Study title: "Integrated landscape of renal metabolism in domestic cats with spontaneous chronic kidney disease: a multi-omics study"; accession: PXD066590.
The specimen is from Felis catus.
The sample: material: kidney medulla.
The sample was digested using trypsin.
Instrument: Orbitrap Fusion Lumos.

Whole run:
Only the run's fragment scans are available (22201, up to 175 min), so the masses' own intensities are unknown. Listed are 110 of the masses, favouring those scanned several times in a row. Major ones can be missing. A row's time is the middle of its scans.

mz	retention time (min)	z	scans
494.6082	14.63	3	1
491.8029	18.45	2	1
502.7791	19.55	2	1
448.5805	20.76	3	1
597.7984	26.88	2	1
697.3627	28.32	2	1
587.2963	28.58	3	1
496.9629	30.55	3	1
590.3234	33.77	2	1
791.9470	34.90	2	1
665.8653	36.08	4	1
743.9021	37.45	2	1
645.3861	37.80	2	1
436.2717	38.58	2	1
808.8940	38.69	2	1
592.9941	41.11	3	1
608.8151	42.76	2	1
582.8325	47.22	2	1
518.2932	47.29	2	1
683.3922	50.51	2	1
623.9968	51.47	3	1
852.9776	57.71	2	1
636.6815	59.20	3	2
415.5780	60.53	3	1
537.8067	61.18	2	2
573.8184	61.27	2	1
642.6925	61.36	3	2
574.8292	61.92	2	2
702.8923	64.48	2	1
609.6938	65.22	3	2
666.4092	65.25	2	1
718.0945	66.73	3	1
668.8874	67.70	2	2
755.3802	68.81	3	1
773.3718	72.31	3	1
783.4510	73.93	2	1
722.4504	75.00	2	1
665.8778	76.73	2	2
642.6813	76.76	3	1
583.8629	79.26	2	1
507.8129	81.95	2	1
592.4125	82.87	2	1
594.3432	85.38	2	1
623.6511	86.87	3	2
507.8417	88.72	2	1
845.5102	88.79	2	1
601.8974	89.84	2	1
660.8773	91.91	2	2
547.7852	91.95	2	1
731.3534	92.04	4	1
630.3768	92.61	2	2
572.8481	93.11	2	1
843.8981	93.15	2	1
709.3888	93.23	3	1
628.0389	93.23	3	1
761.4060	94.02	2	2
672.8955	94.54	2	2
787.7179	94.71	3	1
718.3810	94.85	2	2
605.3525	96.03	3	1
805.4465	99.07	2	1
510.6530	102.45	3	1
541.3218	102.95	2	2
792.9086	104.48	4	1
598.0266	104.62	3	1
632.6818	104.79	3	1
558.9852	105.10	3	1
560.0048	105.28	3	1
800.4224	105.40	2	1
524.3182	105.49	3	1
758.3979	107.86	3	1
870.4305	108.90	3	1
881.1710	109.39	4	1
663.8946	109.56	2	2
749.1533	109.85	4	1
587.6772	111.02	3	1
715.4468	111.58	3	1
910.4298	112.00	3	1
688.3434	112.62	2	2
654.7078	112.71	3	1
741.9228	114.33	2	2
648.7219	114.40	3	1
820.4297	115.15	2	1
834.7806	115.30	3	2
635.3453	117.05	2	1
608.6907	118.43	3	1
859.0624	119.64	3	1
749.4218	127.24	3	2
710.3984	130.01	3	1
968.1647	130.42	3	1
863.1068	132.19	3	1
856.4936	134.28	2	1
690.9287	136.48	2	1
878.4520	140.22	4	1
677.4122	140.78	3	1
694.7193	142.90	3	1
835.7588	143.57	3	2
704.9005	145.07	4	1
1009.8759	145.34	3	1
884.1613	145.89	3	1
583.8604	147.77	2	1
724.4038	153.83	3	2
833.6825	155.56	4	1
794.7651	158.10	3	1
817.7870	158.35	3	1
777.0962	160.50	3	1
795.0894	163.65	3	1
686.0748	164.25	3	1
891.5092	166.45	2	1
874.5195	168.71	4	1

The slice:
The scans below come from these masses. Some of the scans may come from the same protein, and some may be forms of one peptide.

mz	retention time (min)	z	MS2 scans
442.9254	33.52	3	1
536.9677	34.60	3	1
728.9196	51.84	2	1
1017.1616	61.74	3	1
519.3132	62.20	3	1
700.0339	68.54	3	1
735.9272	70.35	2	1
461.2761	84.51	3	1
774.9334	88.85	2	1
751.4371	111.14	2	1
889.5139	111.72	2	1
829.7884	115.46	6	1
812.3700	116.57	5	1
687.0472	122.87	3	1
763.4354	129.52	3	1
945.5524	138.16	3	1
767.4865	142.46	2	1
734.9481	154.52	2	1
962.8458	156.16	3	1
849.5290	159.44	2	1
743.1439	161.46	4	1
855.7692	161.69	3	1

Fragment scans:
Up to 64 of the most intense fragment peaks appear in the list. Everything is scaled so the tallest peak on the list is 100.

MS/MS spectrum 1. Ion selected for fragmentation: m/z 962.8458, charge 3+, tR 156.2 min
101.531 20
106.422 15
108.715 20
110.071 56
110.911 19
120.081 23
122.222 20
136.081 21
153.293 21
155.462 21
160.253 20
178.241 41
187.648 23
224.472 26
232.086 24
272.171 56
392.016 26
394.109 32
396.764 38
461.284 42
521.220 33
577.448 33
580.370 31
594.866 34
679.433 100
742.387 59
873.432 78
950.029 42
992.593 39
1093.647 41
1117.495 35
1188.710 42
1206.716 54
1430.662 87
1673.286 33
Putative peptide: [+229.1629]-GPPVVLEATLHLAEIEDMPPFEPR
Chance of being right: 0.90
Marked peaks:
101.531 20 unassigned
106.422 15 unassigned
108.715 20 unassigned
110.071 56 immonium H
110.911 19 unassigned
120.081 23 immonium F
122.222 20 unassigned
136.081 21 unassigned
153.293 21 unassigned
155.462 21 unassigned
160.253 20 unassigned
178.241 41 unassigned
187.648 23 unassigned
224.472 26 unassigned
232.086 24 unassigned
272.171 56 y2+
392.016 26 unassigned
394.109 32 unassigned
396.764 38 unassigned
461.284 42 unassigned
521.220 33 unassigned
577.448 33 unassigned
580.370 31 b4+
594.866 34 unassigned
679.433 100 b5+
742.387 59 y6+
873.432 78 y7+
950.029 42 b16++
992.593 39 b8+
1093.647 41 b9+
1117.495 35 y9+
1188.710 42 b10-H2O+
1206.716 54 b10+
1430.662 87 y12+
1673.286 33 unassigned

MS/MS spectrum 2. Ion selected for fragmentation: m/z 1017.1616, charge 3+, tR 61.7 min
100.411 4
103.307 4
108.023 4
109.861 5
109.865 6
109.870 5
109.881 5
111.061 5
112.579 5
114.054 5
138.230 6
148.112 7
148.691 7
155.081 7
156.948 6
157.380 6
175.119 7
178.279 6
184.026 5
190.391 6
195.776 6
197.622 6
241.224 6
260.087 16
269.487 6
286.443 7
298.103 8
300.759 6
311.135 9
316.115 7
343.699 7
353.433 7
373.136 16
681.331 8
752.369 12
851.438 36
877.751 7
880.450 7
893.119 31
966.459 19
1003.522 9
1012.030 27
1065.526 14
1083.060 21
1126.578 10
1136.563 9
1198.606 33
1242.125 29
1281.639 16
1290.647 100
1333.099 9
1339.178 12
Putative peptide: [+42.0106]-ASDGPPSGSSAAPRPLHSAQAVDVASASNFR
Chance of being right: 0.99
Marked peaks:
100.411 4 unassigned
103.307 4 unassigned
108.023 4 unassigned
109.861 5 unassigned
109.865 6 unassigned
109.870 5 unassigned
109.881 5 unassigned
111.061 5 unassigned
112.579 5 unassigned
114.054 5 b1+
138.230 6 unassigned
148.112 7 unassigned
148.691 7 unassigned
155.081 7 int. GP
156.948 6 unassigned
157.380 6 unassigned
175.119 7 y1+
178.279 6 unassigned
184.026 5 unassigned
190.391 6 unassigned
195.776 6 unassigned
197.622 6 unassigned
241.224 6 unassigned
260.087 16 int. SDG
269.487 6 unassigned
286.443 7 unassigned
298.103 8 b3-H2O+
300.759 6 unassigned
311.135 9 unassigned
316.115 7 b3+
343.699 7 unassigned
353.433 7 unassigned
373.136 16 b4+
681.331 8 y6+
752.369 12 y7+
851.438 36 y8+
877.751 7 unassigned
880.450 7 unassigned
893.119 31 unassigned
966.459 19 y9+
1003.522 9 y19-NH3++
1012.030 27 y19++
1065.526 14 y10+
1083.060 21 y21++
1126.578 10 y22++
1136.563 9 y11+
1198.606 33 y24++
1242.125 29 y25++
1281.639 16 y26-H2O++
1290.647 100 y26++
1333.099 9 unassigned
1339.178 12 y27++

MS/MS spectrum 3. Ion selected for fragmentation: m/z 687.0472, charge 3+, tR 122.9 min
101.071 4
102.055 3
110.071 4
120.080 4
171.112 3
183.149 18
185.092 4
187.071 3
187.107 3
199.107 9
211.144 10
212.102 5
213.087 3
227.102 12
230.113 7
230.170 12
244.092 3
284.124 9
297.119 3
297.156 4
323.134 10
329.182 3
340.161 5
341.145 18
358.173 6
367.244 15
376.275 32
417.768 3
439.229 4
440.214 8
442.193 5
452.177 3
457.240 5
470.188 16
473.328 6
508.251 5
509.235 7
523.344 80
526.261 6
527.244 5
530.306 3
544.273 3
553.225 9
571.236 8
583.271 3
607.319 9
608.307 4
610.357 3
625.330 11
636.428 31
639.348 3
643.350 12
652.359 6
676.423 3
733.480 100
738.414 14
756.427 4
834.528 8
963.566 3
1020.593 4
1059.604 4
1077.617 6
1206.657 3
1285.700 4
Putative peptide: QTQVSVLPEGGETPLFK[+229.1629]
Chance of being right: 0.99
Marked peaks:
101.071 4 a1+
102.055 3 immonium E
110.071 4 unassigned
120.080 4 immonium F
171.112 3 int. TP-CO
183.149 18 int. LP-CO
185.092 4 unassigned
187.071 3 int. EG
187.107 3 int. VS
199.107 9 int. TP
211.144 10 int. LP
212.102 5 b2-H2O+
213.087 3 b2-NH3+
227.102 12 int. PE
230.113 7 b2+
230.170 12 tag ion
244.092 3 int. EGG
284.124 9 int. PEG
297.119 3 unassigned
297.156 4 unassigned
323.134 10 unassigned
329.182 3 int. TQV
340.161 5 b3-H2O+
341.145 18 b3-NH3+
358.173 6 b3+
367.244 15 y4++
376.275 32 y1+
417.768 3 y5++
439.229 4 b4-H2O+
440.214 8 b4-NH3+
442.193 5 unassigned
452.177 3 unassigned
457.240 5 b4+
470.188 16 int. PEGGE
473.328 6 unassigned
508.251 5 unassigned
509.235 7 unassigned
523.344 80 y2+
526.261 6 b5-H2O+
527.244 5 b5-NH3+
530.306 3 y8-H2O++
544.273 3 b5+
553.225 9 unassigned
571.236 8 int. PEGGET
583.271 3 unassigned
607.319 9 unassigned
608.307 4 unassigned
610.357 3 unassigned
625.330 11 b6-H2O+
636.428 31 y3+
639.348 3 unassigned
643.350 12 unassigned
652.359 6 y10++
676.423 3 unassigned
733.480 100 y4+
738.414 14 b7-H2O+
756.427 4 b7+
834.528 8 y5+
963.566 3 y6+
1020.593 4 y7+
1059.604 4 y8-H2O+
1077.617 6 y8+
1206.657 3 y9+
1285.700 4 y10-H2O+

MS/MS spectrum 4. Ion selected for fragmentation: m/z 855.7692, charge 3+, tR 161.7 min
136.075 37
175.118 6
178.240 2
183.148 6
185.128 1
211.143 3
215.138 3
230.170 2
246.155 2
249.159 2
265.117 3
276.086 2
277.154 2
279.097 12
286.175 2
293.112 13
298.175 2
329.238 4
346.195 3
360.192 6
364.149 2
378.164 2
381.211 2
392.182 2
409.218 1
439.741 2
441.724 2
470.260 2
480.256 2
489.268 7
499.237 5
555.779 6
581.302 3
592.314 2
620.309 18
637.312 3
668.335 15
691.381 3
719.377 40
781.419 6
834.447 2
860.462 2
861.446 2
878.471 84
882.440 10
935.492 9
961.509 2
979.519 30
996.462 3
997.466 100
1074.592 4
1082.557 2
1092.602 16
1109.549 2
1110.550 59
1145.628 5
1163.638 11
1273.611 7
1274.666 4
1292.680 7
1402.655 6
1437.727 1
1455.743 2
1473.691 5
Putative peptide: [+229.1629]-VC[+57.0215]MVYDLYEALTPISTAYAR
Chance of being right: 0.99
Marked peaks:
136.075 37 immonium Y
175.118 6 y1+
178.240 2 unassigned
183.148 6 int. PI-CO
185.128 1 int. AL
211.143 3 int. PI
215.138 3 int. LT
230.170 2 tag ion
246.155 2 y2+
249.159 2 int. LY-CO
265.117 3 int. YE-CO
276.086 2 unassigned
277.154 2 int. LY
279.097 12 int. YD
286.175 2 int. ALT
293.112 13 int. YE
298.175 2 int. PIS
329.238 4 b1+
346.195 3 unassigned
360.192 6 unassigned
364.149 2 int. YEA
378.164 2 int. VYD
381.211 2 unassigned
392.182 2 int. YDL
409.218 1 y3+
439.741 2 y8++
441.724 2 unassigned
470.260 2 int. PISTA
480.256 2 y4+
489.268 7 b2+
499.237 5 unassigned
555.779 6 unassigned
581.302 3 y5+
592.314 2 a3+
620.309 18 b3+
637.312 3 unassigned
668.335 15 y6+
691.381 3 a4+
719.377 40 b4+
781.419 6 y7+
834.447 2 unassigned
860.462 2 y8-H2O+
861.446 2 y8-NH3+
878.471 84 y8+
882.440 10 b5+
935.492 9 unassigned
961.509 2 y9-H2O+
979.519 30 y9+
996.462 3 unassigned
997.466 100 b6+
1074.592 4 y10-H2O+
1082.557 2 a7+
1092.602 16 y10+
1109.549 2 unassigned
1110.550 59 b7+
1145.628 5 y11-H2O+
1163.638 11 y11+
1273.611 7 b8+
1274.666 4 y12-H2O+
1292.680 7 y12+
1402.655 6 b9+
1437.727 1 y13-H2O+
1455.743 2 y13+
1473.691 5 b10+

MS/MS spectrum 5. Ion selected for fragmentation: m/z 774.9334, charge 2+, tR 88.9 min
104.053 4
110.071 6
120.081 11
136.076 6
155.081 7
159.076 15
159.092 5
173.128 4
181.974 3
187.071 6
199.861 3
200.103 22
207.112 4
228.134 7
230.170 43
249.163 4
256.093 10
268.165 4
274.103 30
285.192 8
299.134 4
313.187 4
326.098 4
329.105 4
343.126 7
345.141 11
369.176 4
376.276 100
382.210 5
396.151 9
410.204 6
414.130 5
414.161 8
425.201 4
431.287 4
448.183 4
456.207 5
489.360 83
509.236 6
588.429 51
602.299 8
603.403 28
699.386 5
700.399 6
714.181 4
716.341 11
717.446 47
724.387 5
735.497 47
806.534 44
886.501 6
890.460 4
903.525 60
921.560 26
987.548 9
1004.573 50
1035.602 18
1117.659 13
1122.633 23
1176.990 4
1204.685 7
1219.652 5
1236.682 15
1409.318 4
Putative peptide: AGALNSNDAFVLK[+229.1629]
Chance of being right: 0.99
Marked peaks:
104.053 4 unassigned
110.071 6 unassigned
120.081 11 immonium F
136.076 6 unassigned
155.081 7 unassigned
159.076 15 int. DA-CO
159.092 5 unassigned
173.128 4 unassigned
181.974 3 unassigned
187.071 6 int. DA
199.861 3 unassigned
200.103 22 b3+
207.112 4 unassigned
228.134 7 int. LN
230.170 43 tag ion
249.163 4 unassigned
256.093 10 unassigned
268.165 4 unassigned
274.103 30 unassigned
285.192 8 a4+
299.134 4 unassigned
313.187 4 b4+
326.098 4 unassigned
329.105 4 unassigned
343.126 7 unassigned
345.141 11 unassigned
369.176 4 unassigned
376.276 100 y1+
382.210 5 unassigned
396.151 9 unassigned
410.204 6 b5-NH3+
414.130 5 unassigned
414.161 8 unassigned
425.201 4 unassigned
431.287 4 unassigned
448.183 4 int. NDAF
456.207 5 unassigned
489.360 83 y2+
509.236 6 unassigned
588.429 51 y3+
602.299 8 unassigned
603.403 28 unassigned
699.386 5 unassigned
700.399 6 unassigned
714.181 4 unassigned
716.341 11 unassigned
717.446 47 unassigned
724.387 5 unassigned
735.497 47 y4+
806.534 44 y5+
886.501 6 unassigned
890.460 4 unassigned
903.525 60 unassigned
921.560 26 y6+
987.548 9 unassigned
1004.573 50 unassigned
1035.602 18 y7+
1117.659 13 unassigned
1122.633 23 y8+
1176.990 4 unassigned
1204.685 7 unassigned
1219.652 5 y9-NH3+
1236.682 15 y9+
1409.318 4 unassigned

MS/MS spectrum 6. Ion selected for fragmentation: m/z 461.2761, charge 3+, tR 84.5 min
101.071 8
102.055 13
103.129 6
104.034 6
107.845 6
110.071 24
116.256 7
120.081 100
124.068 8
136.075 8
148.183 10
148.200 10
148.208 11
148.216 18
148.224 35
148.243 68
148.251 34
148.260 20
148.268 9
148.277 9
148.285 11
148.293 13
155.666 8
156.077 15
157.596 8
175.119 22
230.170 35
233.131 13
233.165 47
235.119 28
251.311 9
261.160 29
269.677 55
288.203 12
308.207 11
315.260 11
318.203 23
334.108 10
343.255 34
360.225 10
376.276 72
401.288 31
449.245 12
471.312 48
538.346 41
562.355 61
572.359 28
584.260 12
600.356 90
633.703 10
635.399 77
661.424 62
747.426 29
Putative peptide: [+229.1629]-IQEFPHILR
Chance of being right: 0.99
Marked peaks:
101.071 8 immonium Q
102.055 13 immonium E
103.129 6 unassigned
104.034 6 unassigned
107.845 6 unassigned
110.071 24 immonium H
116.256 7 unassigned
120.081 100 immonium F
124.068 8 unassigned
136.075 8 unassigned
148.183 10 unassigned
148.200 10 unassigned
148.208 11 unassigned
148.216 18 unassigned
148.224 35 unassigned
148.243 68 unassigned
148.251 34 unassigned
148.260 20 unassigned
148.268 9 unassigned
148.277 9 unassigned
148.285 11 unassigned
148.293 13 unassigned
155.666 8 unassigned
156.077 15 unassigned
157.596 8 unassigned
175.119 22 y1+
230.170 35 tag ion
233.131 13 unassigned
233.165 47 unassigned
235.119 28 int. PH
251.311 9 unassigned
261.160 29 y4-NH3++
269.677 55 y4++
288.203 12 y2+
308.207 11 unassigned
315.260 11 a1+
318.203 23 y5++
334.108 10 unassigned
343.255 34 b1+
360.225 10 unassigned
376.276 72 unassigned
401.288 31 y3+
449.245 12 unassigned
471.312 48 b2+
538.346 41 y4+
562.355 61 unassigned
572.359 28 a3+
584.260 12 unassigned
600.356 90 b3+
633.703 10 unassigned
635.399 77 y5+
661.424 62 unassigned
747.426 29 b4+

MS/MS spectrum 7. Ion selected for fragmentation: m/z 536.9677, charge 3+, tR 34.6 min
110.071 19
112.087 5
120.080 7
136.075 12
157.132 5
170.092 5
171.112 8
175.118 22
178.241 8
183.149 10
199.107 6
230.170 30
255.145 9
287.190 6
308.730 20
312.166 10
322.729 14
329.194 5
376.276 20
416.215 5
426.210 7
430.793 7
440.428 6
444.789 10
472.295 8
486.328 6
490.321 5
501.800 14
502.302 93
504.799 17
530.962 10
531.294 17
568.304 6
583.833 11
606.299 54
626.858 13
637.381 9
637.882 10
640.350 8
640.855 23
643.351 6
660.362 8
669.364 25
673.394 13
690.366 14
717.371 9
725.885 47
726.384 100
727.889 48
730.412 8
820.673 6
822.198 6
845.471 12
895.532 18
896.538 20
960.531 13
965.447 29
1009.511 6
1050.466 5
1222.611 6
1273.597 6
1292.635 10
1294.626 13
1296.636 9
Putative peptide: [+229.1629]-GK[+229.1629]PFDYNGPR
Chance of being right: 0.99
Marked peaks:
110.071 19 unassigned
112.087 5 immonium R-NH3
120.080 7 immonium F
136.075 12 immonium Y
157.132 5 unassigned
170.092 5 unassigned
171.112 8 unassigned
175.118 22 y1+
178.241 8 unassigned
183.149 10 unassigned
199.107 6 unassigned
230.170 30 tag ion
255.145 9 y2-NH3+
287.190 6 b1+
308.730 20 unassigned
312.166 10 y3-NH3+
322.729 14 b2++
329.194 5 y3+
376.276 20 unassigned
416.215 5 unassigned
426.210 7 y4-NH3+
430.793 7 unassigned
440.428 6 unassigned
444.789 10 b4++
472.295 8 unassigned
486.328 6 unassigned
490.321 5 unassigned
501.800 14 unassigned
502.302 93 b5++
504.799 17 unassigned
530.962 10 precursor-H2O+++
531.294 17 precursor-NH3+++
568.304 6 unassigned
583.833 11 b6++
606.299 54 y5+
626.858 13 unassigned
637.381 9 unassigned
637.882 10 unassigned
640.350 8 unassigned
640.855 23 b7++
643.351 6 unassigned
660.362 8 b8-H2O++
669.364 25 b8++
673.394 13 unassigned
690.366 14 unassigned
717.371 9 unassigned
725.885 47 unassigned
726.384 100 unassigned
727.889 48 unassigned
730.412 8 unassigned
820.673 6 unassigned
822.198 6 unassigned
845.471 12 unassigned
895.532 18 unassigned
896.538 20 unassigned
960.531 13 unassigned
965.447 29 y8+
1009.511 6 unassigned
1050.466 5 unassigned
1222.611 6 unassigned
1273.597 6 unassigned
1292.635 10 unassigned
1294.626 13 unassigned
1296.636 9 unassigned

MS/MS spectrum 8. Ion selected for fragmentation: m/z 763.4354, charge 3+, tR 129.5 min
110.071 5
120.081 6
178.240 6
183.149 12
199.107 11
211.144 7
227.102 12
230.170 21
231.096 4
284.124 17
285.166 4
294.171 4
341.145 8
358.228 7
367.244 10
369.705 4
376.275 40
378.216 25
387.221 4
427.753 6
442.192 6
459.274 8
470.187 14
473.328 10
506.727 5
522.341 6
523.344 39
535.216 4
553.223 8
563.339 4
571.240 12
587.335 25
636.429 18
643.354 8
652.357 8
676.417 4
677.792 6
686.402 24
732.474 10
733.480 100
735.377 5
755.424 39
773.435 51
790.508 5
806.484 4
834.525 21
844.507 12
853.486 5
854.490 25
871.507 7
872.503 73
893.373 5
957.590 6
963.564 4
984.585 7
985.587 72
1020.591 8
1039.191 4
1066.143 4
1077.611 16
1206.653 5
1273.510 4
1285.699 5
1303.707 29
Against scan 3, this peptide measures about 229.16 Da heavier. Recurring here: that scan's y4+, y4++, y5+, y6+, y7+, y8+, y9+ and y10++. Shifted by that mass: that scan's b2+ to 459.274, b3+ to 587.335, b4+ to 686.402, b5+ to 773.435, b7+ to 985.587.
Putative peptide: [+229.1629]-QTQVSVLPEGGETPLFK[+229.1629]
Chance of being right: 0.99
Marked peaks:
110.071 5 unassigned
120.081 6 immonium F
178.240 6 unassigned
183.149 12 int. LP-CO
199.107 11 int. TP
211.144 7 int. LP
227.102 12 int. PE
230.170 21 tag ion
231.096 4 int. ET
284.124 17 int. PEG
285.166 4 unassigned
294.171 4 unassigned
341.145 8 int. PEGG
358.228 7 b1+
367.244 10 y4++
369.705 4 unassigned
376.275 40 y1+
378.216 25 unassigned
387.221 4 unassigned
427.753 6 unassigned
442.192 6 unassigned
459.274 8 b2+
470.187 14 int. PEGGE
473.328 10 unassigned
506.727 5 unassigned
522.341 6 unassigned
523.344 39 y2+
535.216 4 unassigned
553.223 8 unassigned
563.339 4 unassigned
571.240 12 unassigned
587.335 25 b3+
636.429 18 y3+
643.354 8 y10-H2O++
652.357 8 y10++
676.417 4 unassigned
677.792 6 unassigned
686.402 24 b4+
732.474 10 unassigned
733.480 100 y4+
735.377 5 unassigned
755.424 39 b5-H2O+
773.435 51 b5+
790.508 5 unassigned
806.484 4 unassigned
834.525 21 y5+
844.507 12 a6+
853.486 5 unassigned
854.490 25 b6-H2O+
871.507 7 unassigned
872.503 73 b6+
893.373 5 unassigned
957.590 6 a7+
963.564 4 y6+
984.585 7 unassigned
985.587 72 b7+
1020.591 8 y7+
1039.191 4 unassigned
1066.143 4 unassigned
1077.611 16 y8+
1206.653 5 y9+
1273.510 4 unassigned
1285.699 5 y10-H2O+
1303.707 29 y10+

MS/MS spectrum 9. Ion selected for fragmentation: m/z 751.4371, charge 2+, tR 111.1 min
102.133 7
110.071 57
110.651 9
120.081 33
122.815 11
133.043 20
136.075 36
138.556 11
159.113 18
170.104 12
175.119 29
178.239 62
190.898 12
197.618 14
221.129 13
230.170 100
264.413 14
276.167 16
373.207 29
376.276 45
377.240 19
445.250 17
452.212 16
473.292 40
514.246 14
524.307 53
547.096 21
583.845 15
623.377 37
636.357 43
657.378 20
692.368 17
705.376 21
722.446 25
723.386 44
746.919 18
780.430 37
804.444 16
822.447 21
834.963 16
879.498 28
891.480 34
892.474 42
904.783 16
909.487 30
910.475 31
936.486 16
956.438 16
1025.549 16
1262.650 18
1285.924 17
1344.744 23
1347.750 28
Putative peptide: [+229.1629]-FFVVSSETK[+229.1629]
Chance of being right: 0.99
Marked peaks:
102.133 7 unassigned
110.071 57 unassigned
110.651 9 unassigned
120.081 33 immonium F
122.815 11 unassigned
133.043 20 unassigned
136.075 36 unassigned
138.556 11 unassigned
159.113 18 unassigned
170.104 12 unassigned
175.119 29 unassigned
178.239 62 unassigned
190.898 12 unassigned
197.618 14 unassigned
221.129 13 unassigned
230.170 100 tag ion
264.413 14 unassigned
276.167 16 unassigned
373.207 29 int. VVSS
376.276 45 y1+
377.240 19 b1+
445.250 17 unassigned
452.212 16 unassigned
473.292 40 unassigned
514.246 14 unassigned
524.307 53 b2+
547.096 21 unassigned
583.845 15 unassigned
623.377 37 b3+
636.357 43 unassigned
657.378 20 unassigned
692.368 17 unassigned
705.376 21 unassigned
722.446 25 b4+
723.386 44 unassigned
746.919 18 unassigned
780.430 37 y5+
804.444 16 unassigned
822.447 21 unassigned
834.963 16 unassigned
879.498 28 y6+
891.480 34 unassigned
892.474 42 unassigned
904.783 16 unassigned
909.487 30 unassigned
910.475 31 unassigned
936.486 16 unassigned
956.438 16 unassigned
1025.549 16 b7+
1262.650 18 unassigned
1285.924 17 unassigned
1344.744 23 unassigned
1347.750 28 unassigned

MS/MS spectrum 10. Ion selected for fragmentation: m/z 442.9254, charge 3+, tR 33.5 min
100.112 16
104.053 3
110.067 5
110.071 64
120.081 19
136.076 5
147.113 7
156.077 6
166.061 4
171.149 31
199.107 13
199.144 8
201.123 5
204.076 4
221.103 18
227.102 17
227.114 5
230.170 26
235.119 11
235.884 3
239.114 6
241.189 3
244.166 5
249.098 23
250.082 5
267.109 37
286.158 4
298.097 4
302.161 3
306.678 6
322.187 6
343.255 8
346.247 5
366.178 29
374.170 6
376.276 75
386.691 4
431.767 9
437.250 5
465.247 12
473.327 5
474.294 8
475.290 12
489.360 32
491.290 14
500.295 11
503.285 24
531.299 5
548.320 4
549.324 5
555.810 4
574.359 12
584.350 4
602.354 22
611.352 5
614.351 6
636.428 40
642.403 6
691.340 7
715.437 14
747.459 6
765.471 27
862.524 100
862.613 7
Putative peptide: VVEHPEFLK[+229.1629]
Chance of being right: 0.99
Marked peaks:
100.112 16 unassigned
104.053 3 unassigned
110.067 5 unassigned
110.071 64 immonium H
120.081 19 immonium F
136.076 5 unassigned
147.113 7 unassigned
156.077 6 unassigned
166.061 4 unassigned
171.149 31 a2+
199.107 13 int. PE-CO
199.144 8 b2+
201.123 5 unassigned
204.076 4 unassigned
221.103 18 unassigned
227.102 17 int. PE
227.114 5 unassigned
230.170 26 tag ion
235.119 11 int. HP
235.884 3 unassigned
239.114 6 int. EH-CO
241.189 3 unassigned
244.166 5 unassigned
249.098 23 int. EH-H2O
250.082 5 unassigned
267.109 37 int. EH
286.158 4 unassigned
298.097 4 unassigned
302.161 3 unassigned
306.678 6 unassigned
322.187 6 unassigned
343.255 8 unassigned
346.247 5 unassigned
366.178 29 int. VEH
374.170 6 int. PEF
376.276 75 y1+
386.691 4 unassigned
431.767 9 y5++
437.250 5 precursor-NH3+++
465.247 12 b4+
473.327 5 unassigned
474.294 8 unassigned
475.290 12 unassigned
489.360 32 y2+
491.290 14 y6-H2O++
500.295 11 y6++
503.285 24 unassigned
531.299 5 unassigned
548.320 4 unassigned
549.324 5 unassigned
555.810 4 y7-H2O++
574.359 12 unassigned
584.350 4 unassigned
602.354 22 unassigned
611.352 5 unassigned
614.351 6 y8++
636.428 40 y3+
642.403 6 unassigned
691.340 7 b6+
715.437 14 unassigned
747.459 6 y4-H2O+
765.471 27 y4+
862.524 100 y5+
862.613 7 unassigned

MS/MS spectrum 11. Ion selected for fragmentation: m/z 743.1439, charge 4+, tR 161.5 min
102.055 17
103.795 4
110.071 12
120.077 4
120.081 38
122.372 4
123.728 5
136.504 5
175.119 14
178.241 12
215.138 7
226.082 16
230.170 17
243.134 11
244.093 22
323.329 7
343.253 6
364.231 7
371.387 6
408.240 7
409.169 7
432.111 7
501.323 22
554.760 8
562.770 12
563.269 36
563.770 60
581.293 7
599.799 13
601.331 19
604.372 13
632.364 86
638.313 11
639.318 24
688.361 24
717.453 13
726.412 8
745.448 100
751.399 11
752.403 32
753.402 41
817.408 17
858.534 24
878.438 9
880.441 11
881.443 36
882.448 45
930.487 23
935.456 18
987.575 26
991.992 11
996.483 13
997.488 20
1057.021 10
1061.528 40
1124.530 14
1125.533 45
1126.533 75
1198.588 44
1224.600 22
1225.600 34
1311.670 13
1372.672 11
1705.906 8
Putative peptide: [+229.1629]-ITGMLLEIDNSELLHMLESPESLR
Chance of being right: 0.99
Marked peaks:
102.055 17 immonium E
103.795 4 unassigned
110.071 12 immonium H
120.077 4 unassigned
120.081 38 unassigned
122.372 4 unassigned
123.728 5 unassigned
136.504 5 unassigned
175.119 14 y1+
178.241 12 unassigned
215.138 7 unassigned
226.082 16 unassigned
230.170 17 tag ion
243.134 11 unassigned
244.093 22 unassigned
323.329 7 unassigned
343.253 6 b1+
364.231 7 unassigned
371.387 6 unassigned
408.240 7 unassigned
409.169 7 unassigned
432.111 7 unassigned
501.323 22 b3+
554.760 8 unassigned
562.770 12 unassigned
563.269 36 unassigned
563.770 60 unassigned
581.293 7 unassigned
599.799 13 y10++
601.331 19 y5+
604.372 13 a4+
632.364 86 b4+
638.313 11 unassigned
639.318 24 unassigned
688.361 24 y6+
717.453 13 a5+
726.412 8 unassigned
745.448 100 b5+
751.399 11 unassigned
752.403 32 unassigned
753.402 41 unassigned
817.408 17 y7+
858.534 24 b6+
878.438 9 unassigned
880.441 11 unassigned
881.443 36 unassigned
882.448 45 unassigned
930.487 23 y8+
935.456 18 y16++
987.575 26 b7+
991.992 11 y17++
996.483 13 unassigned
997.488 20 unassigned
1057.021 10 unassigned
1061.528 40 y9+
1124.530 14 unassigned
1125.533 45 unassigned
1126.533 75 unassigned
1198.588 44 y10+
1224.600 22 unassigned
1225.600 34 unassigned
1311.670 13 y11+
1372.672 11 unassigned
1705.906 8 unassigned

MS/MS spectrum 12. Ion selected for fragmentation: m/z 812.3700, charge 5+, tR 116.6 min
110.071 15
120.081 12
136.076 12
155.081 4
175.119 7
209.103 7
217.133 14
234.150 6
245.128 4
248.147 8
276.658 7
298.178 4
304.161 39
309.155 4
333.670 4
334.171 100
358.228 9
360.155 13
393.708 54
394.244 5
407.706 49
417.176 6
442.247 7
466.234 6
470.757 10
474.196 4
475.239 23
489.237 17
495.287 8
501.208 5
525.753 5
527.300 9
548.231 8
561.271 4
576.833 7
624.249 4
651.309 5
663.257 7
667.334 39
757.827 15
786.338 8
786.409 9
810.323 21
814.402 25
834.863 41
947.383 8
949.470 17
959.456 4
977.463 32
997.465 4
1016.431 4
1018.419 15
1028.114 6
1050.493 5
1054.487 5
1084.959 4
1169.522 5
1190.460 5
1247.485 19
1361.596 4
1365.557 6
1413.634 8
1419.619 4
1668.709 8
Putative peptide: [+229.1629]-GAHGDFYPFDGPGGTLAHAYEPGPGLGGDAHFDEDER
Chance of being right: 0.99
Marked peaks:
110.071 15 immonium H
120.081 12 immonium F
136.076 12 immonium Y
155.081 4 int. GP
175.119 7 y1+
209.103 7 int. AH
217.133 14 int. PF-CO
234.150 6 unassigned
245.128 4 int. PF
248.147 8 b3++
276.658 7 b4++
298.178 4 unassigned
304.161 39 y2+
309.155 4 int. PGPG
333.670 4 unassigned
334.171 100 b5++
358.228 9 b2+
360.155 13 int. PFD
393.708 54 unassigned
394.244 5 unassigned
407.706 49 b6++
417.176 6 int. PFDG
442.247 7 unassigned
466.234 6 unassigned
470.757 10 unassigned
474.196 4 y7++
475.239 23 unassigned
489.237 17 b7++
495.287 8 b3+
501.208 5 int. HAYE
525.753 5 unassigned
527.300 9 unassigned
548.231 8 y4+
561.271 4 unassigned
576.833 7 unassigned
624.249 4 y11++
651.309 5 unassigned
663.257 7 y5+
667.334 39 b5+
757.827 15 y14++
786.338 8 y15++
786.409 9 a6+
810.323 21 y6+
814.402 25 b6+
834.863 41 y16++
947.383 8 y7+
949.470 17 a7+
959.456 4 b7-H2O+
977.463 32 b7+
997.465 4 unassigned
1016.431 4 y19++
1018.419 15 y8+
1028.114 6 unassigned
1050.493 5 unassigned
1054.487 5 unassigned
1084.959 4 y20++
1169.522 5 unassigned
1190.460 5 y10+
1247.485 19 y11+
1361.596 4 y27++
1365.557 6 unassigned
1413.634 8 unassigned
1419.619 4 unassigned
1668.709 8 y16+

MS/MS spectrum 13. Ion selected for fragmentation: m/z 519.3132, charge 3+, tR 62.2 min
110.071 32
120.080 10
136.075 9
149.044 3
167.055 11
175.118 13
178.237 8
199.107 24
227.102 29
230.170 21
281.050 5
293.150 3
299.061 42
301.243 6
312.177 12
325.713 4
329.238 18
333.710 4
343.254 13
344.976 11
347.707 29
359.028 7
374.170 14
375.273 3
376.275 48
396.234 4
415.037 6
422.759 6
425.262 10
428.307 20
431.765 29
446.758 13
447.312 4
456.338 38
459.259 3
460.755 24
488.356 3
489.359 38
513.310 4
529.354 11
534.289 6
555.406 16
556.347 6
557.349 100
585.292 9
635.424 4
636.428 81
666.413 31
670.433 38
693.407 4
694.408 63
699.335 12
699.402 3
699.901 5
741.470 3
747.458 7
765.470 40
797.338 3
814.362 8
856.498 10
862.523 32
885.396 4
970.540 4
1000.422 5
Against scan 10, the neutral mass is about 229.16 Da heavier. Recurring here: scan 10's y1+, y2+, y3+, y4+, y5+ and y5++. Moved by the same mass: that scan's b2+ to 428.307, b4+ to 694.408.
Putative peptide: [+229.1629]-VVEHPEFLK[+229.1629]
Chance of being right: 0.99
Marked peaks:
110.071 32 immonium H
120.080 10 immonium F
136.075 9 unassigned
149.044 3 unassigned
167.055 11 unassigned
175.118 13 unassigned
178.237 8 unassigned
199.107 24 int. PE-CO
227.102 29 int. PE
230.170 21 tag ion
281.050 5 unassigned
293.150 3 unassigned
299.061 42 unassigned
301.243 6 a1+
312.177 12 unassigned
325.713 4 unassigned
329.238 18 b1+
333.710 4 unassigned
343.254 13 unassigned
344.976 11 unassigned
347.707 29 b4++
359.028 7 unassigned
374.170 14 int. PEF
375.273 3 unassigned
376.275 48 y1+
396.234 4 b5++
415.037 6 unassigned
422.759 6 y5-H2O++
425.262 10 unassigned
428.307 20 b2+
431.765 29 y5++
446.758 13 unassigned
447.312 4 unassigned
456.338 38 unassigned
459.259 3 unassigned
460.755 24 b6++
488.356 3 unassigned
489.359 38 y2+
513.310 4 precursor-H2O+++
529.354 11 a3+
534.289 6 b7++
555.406 16 unassigned
556.347 6 unassigned
557.349 100 b3+
585.292 9 unassigned
635.424 4 unassigned
636.428 81 y3+
666.413 31 a4+
670.433 38 unassigned
693.407 4 unassigned
694.408 63 b4+
699.335 12 unassigned
699.402 3 unassigned
699.901 5 unassigned
741.470 3 unassigned
747.458 7 y4-H2O+
765.470 40 y4+
797.338 3 unassigned
814.362 8 unassigned
856.498 10 unassigned
862.523 32 y5+
885.396 4 unassigned
970.540 4 unassigned
1000.422 5 unassigned

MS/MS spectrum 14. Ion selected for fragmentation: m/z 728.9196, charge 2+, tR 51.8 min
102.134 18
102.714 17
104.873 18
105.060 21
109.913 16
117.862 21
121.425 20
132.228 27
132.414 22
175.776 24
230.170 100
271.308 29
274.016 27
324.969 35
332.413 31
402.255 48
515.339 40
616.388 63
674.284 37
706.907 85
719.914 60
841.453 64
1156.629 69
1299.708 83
Putative peptide: [+229.1629]-ATLTPSNTPLGR
Chance of being right: 0.90
Marked peaks:
102.134 18 unassigned
102.714 17 unassigned
104.873 18 unassigned
105.060 21 unassigned
109.913 16 unassigned
117.862 21 unassigned
121.425 20 unassigned
132.228 27 unassigned
132.414 22 unassigned
175.776 24 unassigned
230.170 100 tag ion
271.308 29 unassigned
274.016 27 unassigned
324.969 35 unassigned
332.413 31 unassigned
402.255 48 b2+
515.339 40 b3+
616.388 63 b4+
674.284 37 unassigned
706.907 85 unassigned
719.914 60 precursor-H2O++
841.453 64 y8+
1156.629 69 y11+
1299.708 83 unassigned

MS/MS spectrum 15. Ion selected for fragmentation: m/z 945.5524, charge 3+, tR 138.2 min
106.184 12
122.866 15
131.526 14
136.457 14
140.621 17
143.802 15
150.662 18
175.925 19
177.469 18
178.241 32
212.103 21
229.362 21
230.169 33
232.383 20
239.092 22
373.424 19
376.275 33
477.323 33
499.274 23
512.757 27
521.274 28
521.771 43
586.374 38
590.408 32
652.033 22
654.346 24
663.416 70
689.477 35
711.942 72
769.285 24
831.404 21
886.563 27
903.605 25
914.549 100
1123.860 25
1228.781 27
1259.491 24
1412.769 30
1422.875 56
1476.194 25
Putative peptide: VK[+229.1629]EISQPNWTPPPEVTLVLTK[+229.1629]
Chance of being right: 0.99
Marked peaks:
106.184 12 unassigned
122.866 15 unassigned
131.526 14 unassigned
136.457 14 unassigned
140.621 17 unassigned
143.802 15 unassigned
150.662 18 unassigned
175.925 19 unassigned
177.469 18 unassigned
178.241 32 unassigned
212.103 21 int. PN
229.362 21 unassigned
230.169 33 tag ion
232.383 20 unassigned
239.092 22 unassigned
373.424 19 unassigned
376.275 33 y1+
477.323 33 y2+
499.274 23 unassigned
512.757 27 unassigned
521.274 28 unassigned
521.771 43 unassigned
586.374 38 b3+
590.408 32 y3+
652.033 22 unassigned
654.346 24 unassigned
663.416 70 y10++
689.477 35 y4+
711.942 72 y11++
769.285 24 unassigned
831.404 21 unassigned
886.563 27 unassigned
903.605 25 y6+
914.549 100 b6+
1123.860 25 unassigned
1228.781 27 y9+
1259.491 24 unassigned
1412.769 30 b10+
1422.875 56 y11+
1476.194 25 unassigned

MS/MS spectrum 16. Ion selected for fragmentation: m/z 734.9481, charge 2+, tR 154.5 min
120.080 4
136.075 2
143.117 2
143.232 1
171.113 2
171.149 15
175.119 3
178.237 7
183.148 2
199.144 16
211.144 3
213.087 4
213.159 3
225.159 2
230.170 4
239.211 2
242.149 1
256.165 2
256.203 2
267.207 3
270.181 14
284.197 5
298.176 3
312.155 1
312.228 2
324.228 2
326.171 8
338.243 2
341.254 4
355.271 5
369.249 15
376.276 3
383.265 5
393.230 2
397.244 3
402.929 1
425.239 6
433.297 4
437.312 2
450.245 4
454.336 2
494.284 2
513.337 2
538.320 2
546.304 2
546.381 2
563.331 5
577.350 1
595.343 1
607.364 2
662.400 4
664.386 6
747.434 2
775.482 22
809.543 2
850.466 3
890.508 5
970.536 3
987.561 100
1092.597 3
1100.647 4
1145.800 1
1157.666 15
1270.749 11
Putative peptide: VVLGIPDIVIGFAR
Chance of being right: 0.99
Marked peaks:
120.080 4 immonium F
136.075 2 unassigned
143.117 2 int. LG-CO
143.232 1 unassigned
171.113 2 int. LG
171.149 15 a2+
175.119 3 y1+
178.237 7 unassigned
183.148 2 int. IP-CO
199.144 16 b2+
211.144 3 int. IP
213.087 4 int. PD
213.159 3 int. VL
225.159 2 unassigned
230.170 4 unassigned
239.211 2 unassigned
242.149 1 unassigned
256.165 2 unassigned
256.203 2 unassigned
267.207 3 unassigned
270.181 14 int. VLG
284.197 5 int. LGI
298.176 3 unassigned
312.155 1 unassigned
312.228 2 b3+
324.228 2 unassigned
326.171 8 int. IPD
338.243 2 unassigned
341.254 4 a4+
355.271 5 unassigned
369.249 15 b4+
376.276 3 unassigned
383.265 5 int. VLGI
393.230 2 unassigned
397.244 3 unassigned
402.929 1 unassigned
425.239 6 int. PDIV
433.297 4 unassigned
437.312 2 unassigned
450.245 4 y4+
454.336 2 unassigned
494.284 2 y9++
513.337 2 unassigned
538.320 2 int. PDIVI
546.304 2 y5-NH3+
546.381 2 unassigned
563.331 5 y5+
577.350 1 unassigned
595.343 1 int. PDIVIG
607.364 2 unassigned
662.400 4 y6+
664.386 6 unassigned
747.434 2 unassigned
775.482 22 y7+
809.543 2 unassigned
850.466 3 unassigned
890.508 5 y8+
970.536 3 y9-NH3+
987.561 100 y9+
1092.597 3 unassigned
1100.647 4 y10+
1145.800 1 unassigned
1157.666 15 y11+
1270.749 11 y12+

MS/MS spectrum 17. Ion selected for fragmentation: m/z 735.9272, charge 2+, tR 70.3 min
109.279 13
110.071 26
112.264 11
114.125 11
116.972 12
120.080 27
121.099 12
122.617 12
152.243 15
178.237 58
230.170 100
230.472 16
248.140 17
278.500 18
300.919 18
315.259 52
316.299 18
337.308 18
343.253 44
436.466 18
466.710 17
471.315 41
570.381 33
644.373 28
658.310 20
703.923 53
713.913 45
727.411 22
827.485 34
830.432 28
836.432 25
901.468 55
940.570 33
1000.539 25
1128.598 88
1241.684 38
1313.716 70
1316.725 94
Putative peptide: [+229.1629]-LQVAGEITTGPR
Chance of being right: 0.99
Marked peaks:
109.279 13 unassigned
110.071 26 unassigned
112.264 11 unassigned
114.125 11 unassigned
116.972 12 unassigned
120.080 27 unassigned
121.099 12 unassigned
122.617 12 unassigned
152.243 15 unassigned
178.237 58 unassigned
230.170 100 tag ion
230.472 16 unassigned
248.140 17 unassigned
278.500 18 unassigned
300.919 18 unassigned
315.259 52 a1+
316.299 18 unassigned
337.308 18 unassigned
343.253 44 b1+
436.466 18 unassigned
466.710 17 unassigned
471.315 41 b2+
570.381 33 b3+
644.373 28 y6+
658.310 20 unassigned
703.923 53 unassigned
713.913 45 unassigned
727.411 22 precursor-NH3++
827.485 34 b6+
830.432 28 y8+
836.432 25 unassigned
901.468 55 y9+
940.570 33 b7+
1000.539 25 y10+
1128.598 88 y11+
1241.684 38 unassigned
1313.716 70 unassigned
1316.725 94 unassigned

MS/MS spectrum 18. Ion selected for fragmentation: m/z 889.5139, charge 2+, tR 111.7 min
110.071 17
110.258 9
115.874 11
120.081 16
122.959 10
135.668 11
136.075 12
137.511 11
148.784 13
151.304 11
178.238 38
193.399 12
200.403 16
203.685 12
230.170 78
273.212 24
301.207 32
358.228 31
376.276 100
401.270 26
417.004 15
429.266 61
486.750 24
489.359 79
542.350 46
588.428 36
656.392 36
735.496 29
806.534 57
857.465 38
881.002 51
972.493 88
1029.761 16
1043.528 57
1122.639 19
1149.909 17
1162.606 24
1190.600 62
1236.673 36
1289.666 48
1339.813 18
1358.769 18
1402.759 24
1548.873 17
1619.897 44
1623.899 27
Relative to scan 5, the neutral mass is about 229.16 Da heavier. Shared peaks include scan 5's y1+, y2+, y3+, y4+, y5+, y8+ and y9+. Shifted by that mass: scan 5's b3+ to 429.266, b4+ to 542.350.
Putative peptide: [+229.1629]-AGALNSNDAFVLK[+229.1629]
Chance of being right: 0.99
Marked peaks:
110.071 17 unassigned
110.258 9 unassigned
115.874 11 unassigned
120.081 16 immonium F
122.959 10 unassigned
135.668 11 unassigned
136.075 12 unassigned
137.511 11 unassigned
148.784 13 unassigned
151.304 11 unassigned
178.238 38 unassigned
193.399 12 unassigned
200.403 16 unassigned
203.685 12 unassigned
230.170 78 tag ion
273.212 24 a1+
301.207 32 b1+
358.228 31 b2+
376.276 100 y1+
401.270 26 a3+
417.004 15 unassigned
429.266 61 b3+
486.750 24 unassigned
489.359 79 y2+
542.350 46 b4+
588.428 36 y3+
656.392 36 b5+
735.496 29 y4+
806.534 57 y5+
857.465 38 b7+
881.002 51 precursor-NH3++
972.493 88 b8+
1029.761 16 unassigned
1043.528 57 b9+
1122.639 19 y8+
1149.909 17 unassigned
1162.606 24 a10+
1190.600 62 b10+
1236.673 36 y9+
1289.666 48 b11+
1339.813 18 unassigned
1358.769 18 unassigned
1402.759 24 b12+
1548.873 17 unassigned
1619.897 44 unassigned
1623.899 27 unassigned

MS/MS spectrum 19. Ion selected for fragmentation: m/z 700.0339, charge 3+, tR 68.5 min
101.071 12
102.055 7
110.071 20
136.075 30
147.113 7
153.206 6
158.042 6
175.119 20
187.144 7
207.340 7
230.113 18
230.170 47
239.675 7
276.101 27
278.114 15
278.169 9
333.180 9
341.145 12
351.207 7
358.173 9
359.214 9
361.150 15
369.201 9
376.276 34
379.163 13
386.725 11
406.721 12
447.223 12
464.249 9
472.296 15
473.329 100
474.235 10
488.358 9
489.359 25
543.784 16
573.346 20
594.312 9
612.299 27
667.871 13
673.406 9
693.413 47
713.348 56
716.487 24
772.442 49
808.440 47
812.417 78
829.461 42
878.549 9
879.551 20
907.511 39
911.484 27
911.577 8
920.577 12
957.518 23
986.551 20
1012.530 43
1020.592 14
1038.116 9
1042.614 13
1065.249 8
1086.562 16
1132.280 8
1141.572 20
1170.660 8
Putative peptide: [+229.1629]-ELTQAGQETVVTGWGHR
Chance of being right: 0.99
Marked peaks:
101.071 12 immonium Q
102.055 7 immonium E
110.071 20 immonium H
136.075 30 unassigned
147.113 7 unassigned
153.206 6 unassigned
158.042 6 unassigned
175.119 20 y1+
187.144 7 unassigned
207.340 7 unassigned
230.113 18 unassigned
230.170 47 tag ion
239.675 7 unassigned
276.101 27 unassigned
278.114 15 unassigned
278.169 9 unassigned
333.180 9 unassigned
341.145 12 unassigned
351.207 7 unassigned
358.173 9 int. TQAG
359.214 9 b1+
361.150 15 unassigned
369.201 9 y3+
376.276 34 unassigned
379.163 13 unassigned
386.725 11 unassigned
406.721 12 unassigned
447.223 12 unassigned
464.249 9 unassigned
472.296 15 b2+
473.329 100 unassigned
474.235 10 unassigned
488.358 9 unassigned
489.359 25 unassigned
543.784 16 unassigned
573.346 20 b3+
594.312 9 unassigned
612.299 27 y5+
667.871 13 unassigned
673.406 9 unassigned
693.413 47 unassigned
713.348 56 y6+
716.487 24 unassigned
772.442 49 b5+
808.440 47 unassigned
812.417 78 y7+
829.461 42 b6+
878.549 9 unassigned
879.551 20 unassigned
907.511 39 unassigned
911.484 27 y8+
911.577 8 unassigned
920.577 12 unassigned
957.518 23 b7+
986.551 20 unassigned
1012.530 43 y9+
1020.592 14 unassigned
1038.116 9 unassigned
1042.614 13 unassigned
1065.249 8 unassigned
1086.562 16 b8+
1132.280 8 unassigned
1141.572 20 y10+
1170.660 8 unassigned

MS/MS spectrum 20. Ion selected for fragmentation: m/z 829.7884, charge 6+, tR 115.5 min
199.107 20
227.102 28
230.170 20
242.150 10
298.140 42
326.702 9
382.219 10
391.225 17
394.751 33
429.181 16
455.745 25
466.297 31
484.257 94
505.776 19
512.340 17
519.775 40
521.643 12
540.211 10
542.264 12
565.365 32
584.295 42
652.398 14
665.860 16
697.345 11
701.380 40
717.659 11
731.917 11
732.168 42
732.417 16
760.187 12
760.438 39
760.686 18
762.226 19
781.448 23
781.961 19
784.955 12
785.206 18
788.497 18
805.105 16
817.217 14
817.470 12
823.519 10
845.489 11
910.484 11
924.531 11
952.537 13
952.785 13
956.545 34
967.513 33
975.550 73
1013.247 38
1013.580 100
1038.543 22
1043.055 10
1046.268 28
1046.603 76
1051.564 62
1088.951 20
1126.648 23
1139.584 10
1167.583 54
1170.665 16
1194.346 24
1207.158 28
Putative peptide: [+229.1629]-VHVSEEGAEPEAMLQVLGPK[+229.1629]PTLPAGAEDTAK[+229.1629]EDAANRK[+229.1629] with an M+1 precursor
Chance of being right: 0.85
Marked peaks:
199.107 20 int. PT
227.102 28 int. EP
230.170 20 tag ion
242.150 10 int. LQ
298.140 42 int. AEP
326.702 9 b4++
382.219 10 b5-H2O++
391.225 17 b5++
394.751 33 y5++
429.181 16 int. PEAM
455.745 25 b6++
466.297 31 b2+
484.257 94 b7++
505.776 19 unassigned
512.340 17 int. GPK[+229.1629]
519.775 40 b8++
521.643 12 unassigned
540.211 10 unassigned
542.264 12 int. PEAML
565.365 32 b3+
584.295 42 b9++
652.398 14 b4+
665.860 16 unassigned
697.345 11 b11++
701.380 40 y16+++
717.659 11 unassigned
731.917 11 unassigned
732.168 42 unassigned
732.417 16 unassigned
760.187 12 unassigned
760.438 39 unassigned
760.686 18 unassigned
762.226 19 unassigned
781.448 23 b5+
781.961 19 unassigned
784.955 12 unassigned
785.206 18 unassigned
788.497 18 y5+
805.105 16 y19+++
817.217 14 unassigned
817.470 12 unassigned
823.519 10 unassigned
845.489 11 unassigned
910.484 11 b6+
924.531 11 unassigned
952.537 13 unassigned
952.785 13 unassigned
956.545 34 y21+++
967.513 33 b7+
975.550 73 y22+++
1013.247 38 y23+++
1013.580 100 y23+++ iso1
1038.543 22 b8+
1043.055 10 y16-NH3++
1046.268 28 y24+++
1046.603 76 y24+++ iso1
1051.564 62 y16++
1088.951 20 y25+++
1126.648 23 y26+++
1139.584 10 a9+
1167.583 54 b9+
1170.665 16 unassigned
1194.346 24 unassigned
1207.158 28 y19++

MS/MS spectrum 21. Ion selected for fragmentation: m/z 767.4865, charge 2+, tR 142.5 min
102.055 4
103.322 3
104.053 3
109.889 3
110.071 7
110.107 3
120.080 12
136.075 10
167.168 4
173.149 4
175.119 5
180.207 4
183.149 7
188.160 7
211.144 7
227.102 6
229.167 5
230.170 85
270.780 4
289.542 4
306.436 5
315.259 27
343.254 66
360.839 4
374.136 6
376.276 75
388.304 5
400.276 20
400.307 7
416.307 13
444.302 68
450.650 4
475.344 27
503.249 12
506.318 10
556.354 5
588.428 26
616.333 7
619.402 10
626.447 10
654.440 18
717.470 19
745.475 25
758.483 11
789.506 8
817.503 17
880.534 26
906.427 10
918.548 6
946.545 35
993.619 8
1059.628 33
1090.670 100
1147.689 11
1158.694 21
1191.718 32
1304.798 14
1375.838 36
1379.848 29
Putative peptide: [+229.1629]-LTPLYELVK[+229.1629]
Chance of being right: 0.99
Marked peaks:
102.055 4 immonium E
103.322 3 unassigned
104.053 3 unassigned
109.889 3 unassigned
110.071 7 unassigned
110.107 3 unassigned
120.080 12 unassigned
136.075 10 immonium Y
167.168 4 unassigned
173.149 4 unassigned
175.119 5 unassigned
180.207 4 unassigned
183.149 7 int. PL-CO
188.160 7 unassigned
211.144 7 int. PL
227.102 6 unassigned
229.167 5 unassigned
230.170 85 tag ion
270.780 4 unassigned
289.542 4 unassigned
306.436 5 unassigned
315.259 27 a1+
343.254 66 b1+
360.839 4 unassigned
374.136 6 unassigned
376.276 75 y1+
388.304 5 unassigned
400.276 20 unassigned
400.307 7 unassigned
416.307 13 a2+
444.302 68 b2+
450.650 4 unassigned
475.344 27 y2+
503.249 12 int. PLYE
506.318 10 unassigned
556.354 5 unassigned
588.428 26 y3+
616.333 7 int. PLYEL
619.402 10 unassigned
626.447 10 a4+
654.440 18 b4+
717.470 19 y4+
745.475 25 unassigned
758.483 11 precursor-H2O++
789.506 8 a5+
817.503 17 b5+
880.534 26 y5+
906.427 10 unassigned
918.548 6 a6+
946.545 35 b6+
993.619 8 y6+
1059.628 33 b7+
1090.670 100 y7+
1147.689 11 unassigned
1158.694 21 b8+
1191.718 32 y8+
1304.798 14 unassigned
1375.838 36 unassigned
1379.848 29 unassigned

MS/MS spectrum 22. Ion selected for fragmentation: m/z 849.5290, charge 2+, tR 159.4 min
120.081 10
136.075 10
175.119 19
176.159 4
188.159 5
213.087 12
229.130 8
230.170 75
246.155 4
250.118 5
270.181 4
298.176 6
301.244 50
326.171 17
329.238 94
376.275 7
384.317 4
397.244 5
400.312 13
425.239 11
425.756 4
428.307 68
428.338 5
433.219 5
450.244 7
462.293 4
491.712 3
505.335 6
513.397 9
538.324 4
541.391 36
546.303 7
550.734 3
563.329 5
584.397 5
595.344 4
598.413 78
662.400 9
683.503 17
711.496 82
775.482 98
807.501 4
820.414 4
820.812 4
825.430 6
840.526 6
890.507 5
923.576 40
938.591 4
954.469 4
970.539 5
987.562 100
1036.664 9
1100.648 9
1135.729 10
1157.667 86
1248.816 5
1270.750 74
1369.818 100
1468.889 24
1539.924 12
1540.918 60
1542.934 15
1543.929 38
Compared with scan 16, this peptide measures about 229.16 Da heavier. Recurring here: that scan's y5+, y6+, y7+, y8+, y9+, y10+, y11+ and y12+. Shifted by that mass: that scan's b2+ to 428.307, b3+ to 541.391, b4+ to 598.413.
Putative peptide: [+229.1629]-VVLGIPDIVIGFAR
Chance of being right: 0.99
Marked peaks:
120.081 10 immonium F
136.075 10 unassigned
175.119 19 y1+
176.159 4 unassigned
188.159 5 unassigned
213.087 12 int. PD
229.130 8 y2-NH3+
230.170 75 tag ion
246.155 4 y2+
250.118 5 unassigned
270.181 4 int. VLG
298.176 6 unassigned
301.244 50 a1+
326.171 17 int. IPD
329.238 94 b1+
376.275 7 unassigned
384.317 4 unassigned
397.244 5 unassigned
400.312 13 a2+
425.239 11 int. PDIV
425.756 4 unassigned
428.307 68 b2+
428.338 5 unassigned
433.219 5 y4-NH3+
450.244 7 y4+
462.293 4 unassigned
491.712 3 unassigned
505.335 6 unassigned
513.397 9 a3+
538.324 4 int. PDIVI
541.391 36 b3+
546.303 7 y5-NH3+
550.734 3 unassigned
563.329 5 y5+
584.397 5 unassigned
595.344 4 int. PDIVIG
598.413 78 b4+
662.400 9 y6+
683.503 17 a5+
711.496 82 b5+
775.482 98 y7+
807.501 4 unassigned
820.414 4 unassigned
820.812 4 unassigned
825.430 6 unassigned
840.526 6 precursor-H2O++
890.507 5 y8+
923.576 40 b7+
938.591 4 unassigned
954.469 4 unassigned
970.539 5 y9-NH3+
987.562 100 y9+
1036.664 9 b8+
1100.648 9 y10+
1135.729 10 b9+
1157.667 86 y11+
1248.816 5 b10+
1270.750 74 y12+
1369.818 100 y13+
1468.889 24 unassigned
1539.924 12 unassigned
1540.918 60 unassigned
1542.934 15 unassigned
1543.929 38 unassigned

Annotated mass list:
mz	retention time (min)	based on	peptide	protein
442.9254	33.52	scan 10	VVEHPEFLK[+229.1629]	GSN
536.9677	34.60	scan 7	[+229.1629]-GK[+229.1629]PFDYNGPR	PDIA4
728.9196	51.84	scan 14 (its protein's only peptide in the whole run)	[+229.1629]-ATLTPSNTPLGR	PAX8 (rests on one peptide)
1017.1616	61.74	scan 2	[+42.0106]-ASDGPPSGSSAAPRPLHSAQAVDVASASNFR	RNPEP
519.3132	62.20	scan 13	[+229.1629]-VVEHPEFLK[+229.1629]	GSN
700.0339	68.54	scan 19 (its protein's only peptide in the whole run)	[+229.1629]-ELTQAGQETVVTGWGHR	PROC (rests on one peptide)
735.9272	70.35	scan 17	[+229.1629]-LQVAGEITTGPR	SLC25A13
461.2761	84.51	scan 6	[+229.1629]-IQEFPHILR	ERAP1
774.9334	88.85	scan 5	AGALNSNDAFVLK[+229.1629]	GSN
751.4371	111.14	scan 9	[+229.1629]-FFVVSSETK[+229.1629]	Ig-like domain-containing protein (A0ABI8AEV8)
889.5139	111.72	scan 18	[+229.1629]-AGALNSNDAFVLK[+229.1629]	GSN
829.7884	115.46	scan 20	[+229.1629]-VHVSEEGAEPEAMLQVLGPK[+229.1629]PTLPAGAEDTAK[+229.1629]EDAANRK[+229.1629] with an M+1 precursor	GSN
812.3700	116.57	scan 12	[+229.1629]-GAHGDFYPFDGPGGTLAHAYEPGPGLGGDAHFDEDER	MMP7
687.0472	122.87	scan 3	QTQVSVLPEGGETPLFK[+229.1629]	GSN
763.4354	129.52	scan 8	[+229.1629]-QTQVSVLPEGGETPLFK[+229.1629]	GSN
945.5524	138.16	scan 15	VK[+229.1629]EISQPNWTPPPEVTLVLTK[+229.1629]	PDIA4
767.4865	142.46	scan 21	[+229.1629]-LTPLYELVK[+229.1629]	Complement component C7 (A0ABI7YWA4)
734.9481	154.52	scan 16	VVLGIPDIVIGFAR	MMP7
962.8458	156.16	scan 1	[+229.1629]-GPPVVLEATLHLAEIEDMPPFEPR	PTK7
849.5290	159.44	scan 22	[+229.1629]-VVLGIPDIVIGFAR	MMP7
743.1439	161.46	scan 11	[+229.1629]-ITGMLLEIDNSELLHMLESPESLR	PABPC1
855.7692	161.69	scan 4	[+229.1629]-VC[+57.0215]MVYDLYEALTPISTAYAR	ATIC

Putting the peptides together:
- Scans 3, 5, 8, 10, 13, 18 and 20: 4 peptides of Gelsolin (GSN, A0ABI7X5E1). These scans cover residues 13-21, 218-256, 334-350 and 545-557 of its 742 residues.
- Scans 7 and 15: 2 peptides of Protein disulfide-isomerase (PDIA4, A0ABI8A4T8). These scans cover residues 314-334 and 411-420 of its 795 residues.
- Scans 12, 16 and 22: 2 peptides of Matrilysin (MMP7, P55032). These scans cover residues 142-192 of its 262 residues.